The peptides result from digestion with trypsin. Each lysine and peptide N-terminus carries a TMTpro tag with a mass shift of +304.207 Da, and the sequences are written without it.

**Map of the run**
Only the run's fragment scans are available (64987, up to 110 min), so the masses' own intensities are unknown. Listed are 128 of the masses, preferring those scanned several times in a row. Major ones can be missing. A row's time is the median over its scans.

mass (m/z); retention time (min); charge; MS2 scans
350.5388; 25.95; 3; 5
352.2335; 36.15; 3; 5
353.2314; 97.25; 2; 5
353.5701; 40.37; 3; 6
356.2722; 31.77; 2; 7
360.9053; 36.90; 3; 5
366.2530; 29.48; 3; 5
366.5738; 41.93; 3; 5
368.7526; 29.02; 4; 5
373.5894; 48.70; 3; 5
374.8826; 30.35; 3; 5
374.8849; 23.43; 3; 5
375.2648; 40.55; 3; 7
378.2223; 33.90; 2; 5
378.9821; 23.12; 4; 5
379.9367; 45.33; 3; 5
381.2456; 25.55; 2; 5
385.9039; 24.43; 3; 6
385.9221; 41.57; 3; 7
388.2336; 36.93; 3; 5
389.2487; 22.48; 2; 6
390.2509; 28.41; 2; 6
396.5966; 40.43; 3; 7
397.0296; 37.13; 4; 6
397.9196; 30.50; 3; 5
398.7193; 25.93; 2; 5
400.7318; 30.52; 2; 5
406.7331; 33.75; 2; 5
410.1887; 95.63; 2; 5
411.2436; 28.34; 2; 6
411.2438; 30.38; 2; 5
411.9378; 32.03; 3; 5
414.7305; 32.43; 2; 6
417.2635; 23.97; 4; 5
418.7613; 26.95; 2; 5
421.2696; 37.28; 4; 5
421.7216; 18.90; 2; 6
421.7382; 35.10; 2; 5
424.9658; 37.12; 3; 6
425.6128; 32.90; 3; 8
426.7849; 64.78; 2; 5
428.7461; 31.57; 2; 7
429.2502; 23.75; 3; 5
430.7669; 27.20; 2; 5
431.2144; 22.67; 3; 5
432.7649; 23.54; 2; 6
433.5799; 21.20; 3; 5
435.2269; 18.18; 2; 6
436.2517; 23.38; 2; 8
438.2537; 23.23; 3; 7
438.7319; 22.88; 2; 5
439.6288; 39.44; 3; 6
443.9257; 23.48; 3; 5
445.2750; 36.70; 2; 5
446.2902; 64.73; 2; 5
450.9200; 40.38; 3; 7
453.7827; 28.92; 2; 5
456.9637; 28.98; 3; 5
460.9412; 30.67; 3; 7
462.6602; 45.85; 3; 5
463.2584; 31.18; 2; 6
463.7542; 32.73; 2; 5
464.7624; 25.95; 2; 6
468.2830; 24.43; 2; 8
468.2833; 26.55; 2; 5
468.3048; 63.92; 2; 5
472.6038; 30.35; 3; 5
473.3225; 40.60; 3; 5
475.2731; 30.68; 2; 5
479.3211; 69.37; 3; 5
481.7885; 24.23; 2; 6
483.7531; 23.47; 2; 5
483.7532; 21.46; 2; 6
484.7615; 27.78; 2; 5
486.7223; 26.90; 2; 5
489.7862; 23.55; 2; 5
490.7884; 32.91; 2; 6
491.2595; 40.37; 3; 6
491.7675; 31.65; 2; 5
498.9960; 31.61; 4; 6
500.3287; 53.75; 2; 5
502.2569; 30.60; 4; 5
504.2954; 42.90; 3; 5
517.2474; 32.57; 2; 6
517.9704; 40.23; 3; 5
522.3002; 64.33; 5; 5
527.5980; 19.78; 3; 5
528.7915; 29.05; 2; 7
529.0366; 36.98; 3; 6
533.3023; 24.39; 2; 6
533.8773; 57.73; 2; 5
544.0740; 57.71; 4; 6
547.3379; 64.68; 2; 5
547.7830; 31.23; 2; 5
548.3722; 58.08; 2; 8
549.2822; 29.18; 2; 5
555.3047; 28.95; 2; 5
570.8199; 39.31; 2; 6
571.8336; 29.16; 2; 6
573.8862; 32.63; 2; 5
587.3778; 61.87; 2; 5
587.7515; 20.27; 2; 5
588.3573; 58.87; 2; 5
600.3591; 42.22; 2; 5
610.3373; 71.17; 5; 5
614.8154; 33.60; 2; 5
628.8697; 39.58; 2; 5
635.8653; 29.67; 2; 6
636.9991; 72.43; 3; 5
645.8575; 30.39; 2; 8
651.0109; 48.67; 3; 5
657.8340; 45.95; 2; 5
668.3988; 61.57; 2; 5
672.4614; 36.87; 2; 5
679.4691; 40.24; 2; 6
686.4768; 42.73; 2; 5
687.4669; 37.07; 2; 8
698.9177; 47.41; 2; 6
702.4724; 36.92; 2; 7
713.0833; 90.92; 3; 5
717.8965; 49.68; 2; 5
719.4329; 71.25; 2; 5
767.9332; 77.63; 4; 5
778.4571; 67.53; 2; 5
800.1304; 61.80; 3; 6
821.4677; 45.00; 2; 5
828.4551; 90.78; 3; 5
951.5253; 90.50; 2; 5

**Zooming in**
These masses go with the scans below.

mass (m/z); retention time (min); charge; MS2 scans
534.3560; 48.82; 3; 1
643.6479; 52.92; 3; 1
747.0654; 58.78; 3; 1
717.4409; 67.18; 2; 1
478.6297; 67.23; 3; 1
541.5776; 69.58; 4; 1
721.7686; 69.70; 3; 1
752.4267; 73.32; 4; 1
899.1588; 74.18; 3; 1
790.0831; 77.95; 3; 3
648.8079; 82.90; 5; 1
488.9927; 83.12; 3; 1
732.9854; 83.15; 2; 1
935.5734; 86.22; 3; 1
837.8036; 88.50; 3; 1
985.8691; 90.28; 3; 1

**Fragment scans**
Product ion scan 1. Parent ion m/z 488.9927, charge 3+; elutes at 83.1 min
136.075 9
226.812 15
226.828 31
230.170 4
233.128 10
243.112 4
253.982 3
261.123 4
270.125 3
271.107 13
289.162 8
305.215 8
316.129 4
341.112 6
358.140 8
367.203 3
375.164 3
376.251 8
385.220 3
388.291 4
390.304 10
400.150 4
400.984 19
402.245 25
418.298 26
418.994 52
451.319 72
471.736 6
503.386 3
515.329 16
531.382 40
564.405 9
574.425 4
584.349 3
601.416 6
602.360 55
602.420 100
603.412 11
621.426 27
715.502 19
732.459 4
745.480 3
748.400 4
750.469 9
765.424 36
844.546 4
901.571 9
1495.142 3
Suggested sequence: LLAIEGIK
Posterior probability: 99%
Other possibilities: none
Fragment ions: 602.420 is b3, 451.319 is y1, 531.382 is b2, 621.426 is y3, 418.298 is b1, 715.502 is b4, 603.412 is y3-H2O, 390.304 is a1, 750.469 is y4, 901.571 is b6, 564.405 is y2, 305.215 is cleaved tag, 732.459 is y4-H2O, 844.546 is b5, 574.425 is a3, 503.386 is a2

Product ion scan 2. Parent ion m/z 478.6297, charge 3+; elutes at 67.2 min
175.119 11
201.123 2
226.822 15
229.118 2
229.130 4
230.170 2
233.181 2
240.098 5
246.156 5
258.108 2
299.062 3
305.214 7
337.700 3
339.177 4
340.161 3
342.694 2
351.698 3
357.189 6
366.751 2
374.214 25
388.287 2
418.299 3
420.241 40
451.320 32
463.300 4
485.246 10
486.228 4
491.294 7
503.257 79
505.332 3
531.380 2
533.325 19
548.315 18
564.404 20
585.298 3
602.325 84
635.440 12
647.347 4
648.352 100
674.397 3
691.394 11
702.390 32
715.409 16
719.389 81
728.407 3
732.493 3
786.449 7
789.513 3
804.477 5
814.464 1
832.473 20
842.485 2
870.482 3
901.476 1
Suggested sequence: WGPGPALK
Posterior probability: 99%
Other possibilities: none
Fragment ions: 451.320 is y1, 702.390 is b4, 564.404 is y2, 548.315 is b2, 635.440 is y3, 491.294 is b1, 305.214 is cleaved tag, 463.300 is a1, 674.397 is a4, 870.482 is b6, 732.493 is y4, 789.513 is y5, 366.751 is y4++, 842.485 is a6

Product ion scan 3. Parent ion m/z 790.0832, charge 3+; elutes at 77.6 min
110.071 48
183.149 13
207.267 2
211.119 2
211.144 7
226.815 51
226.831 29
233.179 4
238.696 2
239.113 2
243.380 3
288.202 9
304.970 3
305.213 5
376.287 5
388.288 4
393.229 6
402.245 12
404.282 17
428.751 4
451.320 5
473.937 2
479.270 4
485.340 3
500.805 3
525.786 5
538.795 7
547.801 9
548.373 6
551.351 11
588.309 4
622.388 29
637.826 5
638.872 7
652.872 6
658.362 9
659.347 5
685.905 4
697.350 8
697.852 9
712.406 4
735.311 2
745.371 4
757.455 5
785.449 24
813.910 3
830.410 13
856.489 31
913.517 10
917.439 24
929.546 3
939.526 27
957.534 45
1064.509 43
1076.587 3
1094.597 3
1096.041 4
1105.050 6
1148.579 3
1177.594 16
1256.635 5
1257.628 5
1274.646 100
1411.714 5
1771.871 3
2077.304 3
Suggested sequence: VFAYATHPIFSGNAAN(deam)NLR
Posterior probability: 95%
Other possibilities: none
Fragment ions: 1274.646 is y12, 110.071 is immonium H, 957.534 is b6, 1064.509 is y10, 856.489 is b5, 622.388 is b3, 939.526 is b6-H2O, 785.449 is b4, 917.439 is y9, 404.282 is b1, 1177.594 is y11, 183.149 is PI-CO internal, 830.410 is y8, 402.245 is y3, 551.351 is b2, 547.801 is b7++, 288.202 is y2, 697.852 is y13-H2O++ M+1, 697.350 is y13-H2O++, 211.144 is PI internal, 538.795 is b7-H2O++, 652.872 is b9++, 659.347 is y6, 1257.628 is y12-NH3, 1256.635 is y12-H2O, 376.287 is a1, 757.455 is a4, 305.213 is cleaved tag, 637.826 is y12++, 1411.714 is y13, 588.309 is y5, 929.546 is a6, 1076.587 is b7-H2O, 1094.597 is b7, 239.113 is TH internal, 211.119 is TH-CO internal

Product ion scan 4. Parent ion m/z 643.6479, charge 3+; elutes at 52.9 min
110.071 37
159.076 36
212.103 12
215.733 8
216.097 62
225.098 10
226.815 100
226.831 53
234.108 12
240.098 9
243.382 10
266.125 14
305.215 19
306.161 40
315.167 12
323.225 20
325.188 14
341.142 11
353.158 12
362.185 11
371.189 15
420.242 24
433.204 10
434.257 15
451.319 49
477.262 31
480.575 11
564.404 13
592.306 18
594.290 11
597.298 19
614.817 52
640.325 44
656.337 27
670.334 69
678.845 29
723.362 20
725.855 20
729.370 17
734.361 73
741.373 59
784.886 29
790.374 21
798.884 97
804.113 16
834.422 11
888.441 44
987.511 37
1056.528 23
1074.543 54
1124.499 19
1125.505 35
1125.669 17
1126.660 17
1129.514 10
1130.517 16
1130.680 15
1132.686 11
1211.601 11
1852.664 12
Suggested sequence: DGYTFVSHQQEVGTG
Posterior probability: 99%
Other possibilities: none
Fragment ions: 798.884 is b11++, 734.361 is b10++, 670.334 is b9++, 216.097 is y3-H2O, 741.373 is b4, 1074.543 is b7, 888.441 is b5, 640.325 is b3, 110.071 is immonium H, 987.511 is b6, 159.076 is y2-H2O, 477.262 is b2, 420.242 is b1, 1056.528 is b7-H2O, 790.374 is b11-NH3++, 723.362 is b4-H2O, 725.855 is b10-NH3++, 597.298 is b8-H2O++, 305.215 is cleaved tag, 266.125 is HQ internal, 353.158 is SHQ internal, 315.167 is y4-H2O, 234.108 is y3, 1211.601 is b8, 225.098 is SH internal

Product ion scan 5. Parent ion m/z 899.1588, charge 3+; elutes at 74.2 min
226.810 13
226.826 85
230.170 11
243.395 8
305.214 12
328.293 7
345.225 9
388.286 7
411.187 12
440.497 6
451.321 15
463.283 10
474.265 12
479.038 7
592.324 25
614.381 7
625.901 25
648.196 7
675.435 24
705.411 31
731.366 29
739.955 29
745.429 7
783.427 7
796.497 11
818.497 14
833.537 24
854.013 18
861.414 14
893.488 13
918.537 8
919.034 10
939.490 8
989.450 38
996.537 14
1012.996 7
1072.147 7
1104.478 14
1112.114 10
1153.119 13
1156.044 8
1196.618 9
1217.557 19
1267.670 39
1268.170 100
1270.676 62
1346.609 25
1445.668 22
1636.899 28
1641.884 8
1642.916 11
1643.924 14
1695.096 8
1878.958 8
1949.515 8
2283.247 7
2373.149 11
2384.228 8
Suggested sequence: SAEILKVEIDEEGAEEVAR
Posterior probability: 99%
Other possibilities: none
Fragment ions: 989.450 is y9, 705.411 is b4, 739.955 is b8++, 731.366 is y7, 592.324 is b3, 625.901 is b6++, 1346.609 is y12, 675.435 is b7++, 1445.668 is y13, 1217.557 is y11, 854.013 is b10++, 1104.478 is y10, 818.497 is b5, 893.488 is p-NH3+++, 305.214 is cleaved tag, 474.265 is y4, 796.497 is b9++, 463.283 is b2, 919.034 is b11++ M+1, 345.225 is y3, 918.537 is b11++, 939.490 is y14++

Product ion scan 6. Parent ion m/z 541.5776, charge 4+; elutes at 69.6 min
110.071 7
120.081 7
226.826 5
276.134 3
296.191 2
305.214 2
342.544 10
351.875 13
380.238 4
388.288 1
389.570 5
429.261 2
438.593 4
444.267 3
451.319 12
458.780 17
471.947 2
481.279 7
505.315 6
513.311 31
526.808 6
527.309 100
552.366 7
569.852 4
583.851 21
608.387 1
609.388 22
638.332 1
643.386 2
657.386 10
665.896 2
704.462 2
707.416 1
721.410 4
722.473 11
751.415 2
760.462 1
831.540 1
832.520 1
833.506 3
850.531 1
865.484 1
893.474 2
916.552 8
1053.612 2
Suggested sequence: RGIEVGHIFQLGTK
Posterior probability: 99%
Other possibilities: none
Fragment ions: 527.309 is b7++, 609.388 is y3, 583.851 is b8++, 458.780 is b6++, 351.875 is b7+++, 451.319 is y1, 722.473 is y4, 657.386 is b9++, 916.552 is b6, 110.071 is immonium H, 552.366 is y2, 120.081 is immonium F, 481.279 is b10+++, 389.570 is b8+++, 721.410 is b10++, 438.593 is b9+++, 833.506 is y5-NH3, 276.134 is FQ internal, 1053.612 is b7, 704.462 is y4-H2O, 305.214 is cleaved tag, 296.191 is y3-H2O++, 850.531 is y5, 760.462 is b4, 832.520 is y5-H2O

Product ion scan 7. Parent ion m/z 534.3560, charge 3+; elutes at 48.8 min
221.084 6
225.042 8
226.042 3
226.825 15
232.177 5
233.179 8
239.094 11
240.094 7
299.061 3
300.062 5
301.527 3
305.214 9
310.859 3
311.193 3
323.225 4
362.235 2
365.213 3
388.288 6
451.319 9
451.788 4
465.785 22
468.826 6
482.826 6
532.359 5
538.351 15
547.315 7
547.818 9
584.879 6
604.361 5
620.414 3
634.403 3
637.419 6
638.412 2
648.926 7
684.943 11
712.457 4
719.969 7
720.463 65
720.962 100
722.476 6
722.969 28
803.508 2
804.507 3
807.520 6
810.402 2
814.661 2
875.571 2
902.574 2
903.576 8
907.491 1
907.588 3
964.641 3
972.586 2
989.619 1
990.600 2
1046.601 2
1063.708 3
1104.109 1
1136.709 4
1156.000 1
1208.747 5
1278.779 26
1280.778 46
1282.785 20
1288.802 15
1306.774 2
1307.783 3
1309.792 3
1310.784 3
Suggested sequence: GKGLVSK
Posterior probability: 90%
Other possibilities: none
Fragment ions: 538.351 is y2, 451.319 is y1, 305.214 is cleaved tag, 482.826 is b4++, 807.520 is y5, 637.419 is y3, 532.359 is b5++, 620.414 is y6++, 1063.708 is b5, 964.641 is b4, 362.235 is b1

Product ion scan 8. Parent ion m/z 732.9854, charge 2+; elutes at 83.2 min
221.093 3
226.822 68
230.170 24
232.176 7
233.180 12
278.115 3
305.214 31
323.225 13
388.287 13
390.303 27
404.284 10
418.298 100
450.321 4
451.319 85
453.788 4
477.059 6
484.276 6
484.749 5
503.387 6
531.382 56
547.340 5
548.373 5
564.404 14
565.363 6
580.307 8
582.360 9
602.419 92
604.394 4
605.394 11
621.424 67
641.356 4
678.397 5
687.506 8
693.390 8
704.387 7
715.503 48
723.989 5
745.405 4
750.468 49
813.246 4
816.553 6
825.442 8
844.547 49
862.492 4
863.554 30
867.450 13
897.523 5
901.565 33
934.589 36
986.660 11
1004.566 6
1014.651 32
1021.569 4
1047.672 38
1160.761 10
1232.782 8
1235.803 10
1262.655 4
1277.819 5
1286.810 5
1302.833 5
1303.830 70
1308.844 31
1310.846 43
The same neutral mass as scan 1, at another charge and at about the same time. Shared peaks include scan 1's b3, b4, b5, b6, y1, y2, y3 and y4.
Suggested sequence: LLAIEGIK
Posterior probability: 99%
Other possibilities: none
Fragment ions: 418.298 is b1, 602.419 is b3, 451.319 is y1, 621.424 is y3, 531.382 is b2, 750.468 is y4, 844.547 is b5, 715.503 is b4, 1047.672 is y7, 934.589 is y6, 901.565 is b6, 1014.651 is b7, 305.214 is cleaved tag, 863.554 is y5, 390.303 is a1, 564.404 is y2, 986.660 is a7, 687.506 is a4, 503.387 is a2, 816.553 is a5, 604.394 is y3-NH3

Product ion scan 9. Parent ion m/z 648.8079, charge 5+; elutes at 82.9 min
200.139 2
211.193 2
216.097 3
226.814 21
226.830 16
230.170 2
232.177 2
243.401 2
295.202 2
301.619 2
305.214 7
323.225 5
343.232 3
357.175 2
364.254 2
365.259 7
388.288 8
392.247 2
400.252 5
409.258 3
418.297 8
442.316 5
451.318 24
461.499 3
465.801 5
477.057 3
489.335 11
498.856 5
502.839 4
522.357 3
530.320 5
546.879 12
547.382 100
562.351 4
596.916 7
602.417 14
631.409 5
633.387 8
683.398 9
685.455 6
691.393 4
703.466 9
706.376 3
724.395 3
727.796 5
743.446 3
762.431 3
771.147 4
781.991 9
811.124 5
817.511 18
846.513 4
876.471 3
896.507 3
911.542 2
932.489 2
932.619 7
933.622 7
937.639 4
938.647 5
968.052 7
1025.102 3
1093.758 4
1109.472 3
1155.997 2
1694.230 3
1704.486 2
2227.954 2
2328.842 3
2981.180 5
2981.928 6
Suggested sequence: LALTNLEAKEENLVPLKK
Posterior probability: 99%
Other possibilities: none
Fragment ions: 547.382 is y4++, 451.318 is y1, 817.511 is b5, 602.417 is b3, 489.335 is b2, 703.466 is b4, 781.991 is b9++, 418.297 is b1, 633.387 is EAK internal, 968.052 is b12++, 365.259 is y4+++, 305.214 is cleaved tag, 596.916 is y5++, 685.455 is b4-H2O, 727.796 is y11+++, 498.856 is y3++, 442.316 is y2++, 691.393 is KEE internal, 846.513 is b10++, 1093.758 is y4, 562.351 is KE internal, 762.431 is EAKE internal, 216.097 is TN internal, 357.175 is NLE internal

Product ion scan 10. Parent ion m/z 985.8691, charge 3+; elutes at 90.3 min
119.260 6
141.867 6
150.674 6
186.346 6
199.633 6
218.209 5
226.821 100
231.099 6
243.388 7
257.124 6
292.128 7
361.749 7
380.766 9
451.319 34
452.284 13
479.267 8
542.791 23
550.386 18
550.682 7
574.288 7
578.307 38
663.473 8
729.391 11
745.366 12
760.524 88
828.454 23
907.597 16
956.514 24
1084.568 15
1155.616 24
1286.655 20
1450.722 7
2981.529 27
Suggested sequence: FYGGVQQAMYQTELQFPLVK
Posterior probability: 99%
Other possibilities: none
Fragment ions: 760.524 is y4, 451.319 is y1, 956.514 is b6, 1155.616 is b8, 828.454 is b5, 1286.655 is b9, 550.386 is y2, 907.597 is y5, 1084.568 is b7, 452.284 is b1, 729.391 is b4, 380.766 is y4++, 663.473 is y3, 292.128 is YQ internal, 231.099 is TE internal, 257.124 is QQ internal

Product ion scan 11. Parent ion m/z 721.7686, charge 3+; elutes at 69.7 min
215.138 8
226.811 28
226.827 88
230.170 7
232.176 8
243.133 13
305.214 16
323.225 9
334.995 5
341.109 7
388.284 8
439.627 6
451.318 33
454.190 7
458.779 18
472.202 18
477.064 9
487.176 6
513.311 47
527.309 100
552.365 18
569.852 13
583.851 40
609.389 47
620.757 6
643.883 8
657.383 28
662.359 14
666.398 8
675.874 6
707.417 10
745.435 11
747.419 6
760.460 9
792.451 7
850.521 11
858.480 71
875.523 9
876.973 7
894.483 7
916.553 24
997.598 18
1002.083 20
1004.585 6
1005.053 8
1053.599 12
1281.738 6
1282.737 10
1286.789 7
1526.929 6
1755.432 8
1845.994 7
Same neutral mass as scan 6, at another charge and at about the same time. Shared peaks include that scan's b6++, b7++, b8++, b9++, y1, y2, y3 and y5.
Suggested sequence: RGIEVGHIFQLGTK
Posterior probability: 99%
Other possibilities: none
Fragment ions: 527.309 is b7++, 609.389 is y3, 583.851 is b8++, 451.318 is y1, 657.383 is b9++, 916.553 is b6, 997.598 is y6, 458.779 is b6++, 552.365 is y2, 305.214 is cleaved tag, 243.133 is IE internal, 850.521 is y5, 760.460 is b4, 643.883 is y9-H2O++, 215.138 is IE-CO internal

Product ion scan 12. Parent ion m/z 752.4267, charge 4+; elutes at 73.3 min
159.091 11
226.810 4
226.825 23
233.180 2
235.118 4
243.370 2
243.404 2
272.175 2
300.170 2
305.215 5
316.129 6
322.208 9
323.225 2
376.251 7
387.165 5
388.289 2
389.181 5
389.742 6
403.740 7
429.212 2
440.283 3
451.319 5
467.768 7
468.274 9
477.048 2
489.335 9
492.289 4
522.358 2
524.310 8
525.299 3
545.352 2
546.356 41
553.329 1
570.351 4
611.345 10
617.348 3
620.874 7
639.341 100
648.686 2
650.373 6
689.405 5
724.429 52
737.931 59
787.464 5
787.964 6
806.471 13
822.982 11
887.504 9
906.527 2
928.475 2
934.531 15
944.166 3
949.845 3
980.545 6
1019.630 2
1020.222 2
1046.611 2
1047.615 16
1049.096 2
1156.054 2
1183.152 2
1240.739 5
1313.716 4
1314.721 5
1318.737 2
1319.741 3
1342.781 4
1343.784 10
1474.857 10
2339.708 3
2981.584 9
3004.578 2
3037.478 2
Suggested sequence: ALGPYQLWEAVPHTGKPHQIR
Posterior probability: 99%
Other possibilities: none
Fragment ions: 737.931 is y10++, 546.356 is b3, 1047.615 is b7, 934.531 is b6, 806.471 is b5, 822.982 is y12++, 159.091 is immonium W, 1474.857 is y10, 489.335 is b2, 887.504 is y13++, 376.251 is b1, 620.874 is y8++, 650.373 is y5, 787.964 is y11++ M+1, 980.545 is y14++, 387.165 is WEA internal, 689.405 is y9++, 389.181 is PYQ internal, 305.215 is cleaved tag, 1240.739 is y8, 787.464 is y11++, 570.351 is y7++, 492.289 is y10+++, 429.212 is LWE internal

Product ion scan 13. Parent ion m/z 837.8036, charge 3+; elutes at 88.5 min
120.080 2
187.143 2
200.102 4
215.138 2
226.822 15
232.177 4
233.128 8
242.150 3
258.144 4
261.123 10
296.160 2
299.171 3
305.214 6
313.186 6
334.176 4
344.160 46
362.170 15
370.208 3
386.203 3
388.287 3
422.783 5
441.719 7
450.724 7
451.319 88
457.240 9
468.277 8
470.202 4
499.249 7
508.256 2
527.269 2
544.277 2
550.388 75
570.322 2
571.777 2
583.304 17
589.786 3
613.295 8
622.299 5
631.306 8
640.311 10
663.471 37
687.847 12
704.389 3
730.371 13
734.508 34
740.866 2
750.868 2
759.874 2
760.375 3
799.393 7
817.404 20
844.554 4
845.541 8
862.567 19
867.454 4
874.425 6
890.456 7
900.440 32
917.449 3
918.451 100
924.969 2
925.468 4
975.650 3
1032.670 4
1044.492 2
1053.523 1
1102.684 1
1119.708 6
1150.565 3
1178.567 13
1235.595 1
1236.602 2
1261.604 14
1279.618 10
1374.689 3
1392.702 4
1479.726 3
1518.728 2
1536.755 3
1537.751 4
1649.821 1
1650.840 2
Suggested sequence: YDFSTPYTISGIQALVK
Posterior probability: 99%
Other possibilities: none
Fragment ions: 918.451 is b5, 451.319 is y1, 550.388 is y2, 344.160 is TPY-H2O internal, 663.471 is y3, 734.508 is y4, 900.440 is b5-H2O, 817.404 is b4, 862.567 is y5, 583.304 is b2, 362.170 is TPY internal, 1261.604 is b8-H2O, 730.371 is b3, 1178.567 is b7, 1279.618 is b8, 261.123 is PY internal, 233.128 is PY-CO internal, 468.277 is b1, 845.541 is y5-NH3, 799.393 is b4-H2O, 890.456 is a5, 313.186 is IQA internal, 305.214 is cleaved tag, 1119.708 is y8, 1537.751 is b11 M+1, 1392.702 is b9, 1032.670 is y7, 200.102 is QA internal, 258.144 is ISG internal, 299.171 is GIQ internal, 370.208 is GIQA internal, 1374.689 is b9-H2O, 1150.565 is a7, 242.150 is IQ internal, 1536.755 is b11, 386.203 is SGIQ internal, 975.650 is y6, 1479.726 is b10, 215.138 is TI internal, 120.080 is immonium F, 187.143 is TI-CO internal, 1518.728 is b11-H2O, 1102.684 is y8-NH3, 1649.821 is b12

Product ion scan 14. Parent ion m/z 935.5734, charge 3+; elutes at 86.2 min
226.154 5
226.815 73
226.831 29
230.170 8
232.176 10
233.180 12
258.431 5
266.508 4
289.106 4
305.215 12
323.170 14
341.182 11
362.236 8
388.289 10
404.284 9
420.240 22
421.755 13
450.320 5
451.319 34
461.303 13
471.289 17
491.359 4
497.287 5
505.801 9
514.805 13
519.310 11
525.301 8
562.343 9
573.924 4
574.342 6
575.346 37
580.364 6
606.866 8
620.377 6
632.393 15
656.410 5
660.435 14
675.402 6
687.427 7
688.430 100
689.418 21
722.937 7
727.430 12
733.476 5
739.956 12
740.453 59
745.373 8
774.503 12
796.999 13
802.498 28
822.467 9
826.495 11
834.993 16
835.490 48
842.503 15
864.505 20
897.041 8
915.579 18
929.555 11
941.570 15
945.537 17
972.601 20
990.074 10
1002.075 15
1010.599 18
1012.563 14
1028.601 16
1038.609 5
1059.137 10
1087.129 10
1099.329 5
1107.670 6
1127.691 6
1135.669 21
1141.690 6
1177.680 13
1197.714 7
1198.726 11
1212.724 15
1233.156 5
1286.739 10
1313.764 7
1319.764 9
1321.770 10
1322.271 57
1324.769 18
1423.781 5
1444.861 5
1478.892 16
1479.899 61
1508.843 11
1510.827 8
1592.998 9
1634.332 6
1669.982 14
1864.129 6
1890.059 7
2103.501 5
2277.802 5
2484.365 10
Suggested sequence: GVNLPGVSIALPALAEKDK
Posterior probability: 99%
Other possibilities: none
Fragment ions: 688.430 is b4, 1479.899 is y8, 740.453 is y8++, 575.346 is b3, 451.319 is y1, 1028.601 is b8, 1212.724 is b10, 941.570 is b7, 842.503 is b6, 660.435 is a4, 796.999 is y9++, 461.303 is b2, 305.215 is cleaved tag, 341.182 is PGVS internal, 1198.726 is y5, 1059.137 is y15++, 1592.998 is y9, 362.236 is b1, 525.301 is PGVSIA internal, 1127.691 is y4, 1141.690 is b9, 1864.129 is y12, 656.410 is y6++
Probably mixed in: DVLGLLGYPQKGEVFEK, 3+, precursor 935.55. Ions: 519.310 is b2, 580.364 is y2, 632.393 is b3, 689.418 is b4, 727.430 is y3, 802.498 is b5, 826.495 is y4, 915.579 is b6, 972.601 is b7, 1012.563 is y6, 1135.669 is b8, 1444.861 is y7, 1669.982 is y9, 1890.059 is y11

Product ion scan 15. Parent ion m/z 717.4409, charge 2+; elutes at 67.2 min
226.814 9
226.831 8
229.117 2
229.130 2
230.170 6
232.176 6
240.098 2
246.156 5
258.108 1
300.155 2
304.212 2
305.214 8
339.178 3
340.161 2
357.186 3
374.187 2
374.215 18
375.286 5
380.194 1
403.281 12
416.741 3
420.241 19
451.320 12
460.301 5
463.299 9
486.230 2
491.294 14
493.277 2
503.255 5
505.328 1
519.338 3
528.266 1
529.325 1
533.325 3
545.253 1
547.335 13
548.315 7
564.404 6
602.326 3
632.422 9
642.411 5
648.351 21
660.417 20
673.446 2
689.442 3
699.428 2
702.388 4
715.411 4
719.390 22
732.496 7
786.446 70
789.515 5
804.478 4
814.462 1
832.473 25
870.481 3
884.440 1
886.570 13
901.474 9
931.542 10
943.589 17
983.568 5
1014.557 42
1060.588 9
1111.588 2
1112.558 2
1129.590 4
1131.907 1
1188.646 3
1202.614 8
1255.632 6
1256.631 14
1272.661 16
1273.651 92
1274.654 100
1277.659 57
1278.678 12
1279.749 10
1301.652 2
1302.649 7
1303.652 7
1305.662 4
Same neutral mass as scan 2, at another charge and at about the same time. Shared peaks include scan 2's b1, b2, b4, b6, y1, y2, y4 and y5.
Suggested sequence: WGPGPALK
Posterior probability: 90%
Other possibilities: none
Fragment ions: 943.589 is y7, 491.294 is b1, 886.570 is y6, 451.320 is y1, 463.299 is a1, 305.214 is cleaved tag, 548.315 is b2, 732.496 is y4, 564.404 is y2, 983.568 is b7, 789.515 is y5, 702.388 is b4, 870.481 is b6
Probably mixed in: DIDALVEQAR, 2+, precursor 717.40. Ions: 246.156 is y2, 374.215 is y3, 503.255 is y4, 533.325 is b2, 602.326 is y5, 648.351 is b3, 715.411 is y6, 719.390 is b4, 786.446 is y7, 832.473 is b5, 901.474 is y8, 931.542 is b6, 1014.557 is y9, 1060.588 is b7, 1188.646 is b8

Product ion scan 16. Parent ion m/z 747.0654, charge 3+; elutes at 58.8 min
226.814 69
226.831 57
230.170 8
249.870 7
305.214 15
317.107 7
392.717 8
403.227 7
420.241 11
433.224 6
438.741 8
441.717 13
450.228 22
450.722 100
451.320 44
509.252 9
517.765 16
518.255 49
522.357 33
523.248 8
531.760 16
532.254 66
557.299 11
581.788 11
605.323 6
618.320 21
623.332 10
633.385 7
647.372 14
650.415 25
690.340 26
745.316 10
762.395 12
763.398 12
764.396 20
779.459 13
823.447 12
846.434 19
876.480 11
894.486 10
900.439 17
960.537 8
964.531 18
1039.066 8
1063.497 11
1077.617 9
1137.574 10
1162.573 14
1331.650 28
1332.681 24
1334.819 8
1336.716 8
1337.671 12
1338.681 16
Suggested sequence: N(deam)HLDDYVIGQEQAK
Posterior probability: 99%
Other possibilities: none
Fragment ions: 450.722 is b5++, 532.254 is b6++, 451.320 is y1, 522.357 is y2, 650.415 is y3, 1332.681 is b9, 964.531 is y6, 900.439 is b5, 305.214 is cleaved tag, 1162.573 is b7, 441.717 is b5-H2O++, 779.459 is y4, 420.241 is b1, 1063.497 is b6, 557.299 is b2, 581.788 is b7++, 1077.617 is y7, 523.248 is b6-H2O++, 633.385 is y3-NH3

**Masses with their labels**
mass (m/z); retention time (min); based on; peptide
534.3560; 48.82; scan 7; GKGLVSK
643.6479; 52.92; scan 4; DGYTFVSHQQEVGTG
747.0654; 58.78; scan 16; N(deam)HLDDYVIGQEQAK
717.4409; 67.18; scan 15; WGPGPALK
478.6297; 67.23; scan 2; WGPGPALK
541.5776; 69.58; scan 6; RGIEVGHIFQLGTK
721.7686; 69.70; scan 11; RGIEVGHIFQLGTK
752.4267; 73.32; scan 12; ALGPYQLWEAVPHTGKPHQIR
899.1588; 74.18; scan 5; SAEILKVEIDEEGAEEVAR
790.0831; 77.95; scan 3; VFAYATHPIFSGNAAN(deam)NLR
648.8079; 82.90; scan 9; LALTNLEAKEENLVPLKK
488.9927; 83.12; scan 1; LLAIEGIK
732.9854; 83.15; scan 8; LLAIEGIK
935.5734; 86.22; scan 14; GVNLPGVSIALPALAEKDK
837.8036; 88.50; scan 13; YDFSTPYTISGIQALVK
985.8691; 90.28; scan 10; FYGGVQQAMYQTELQFPLVK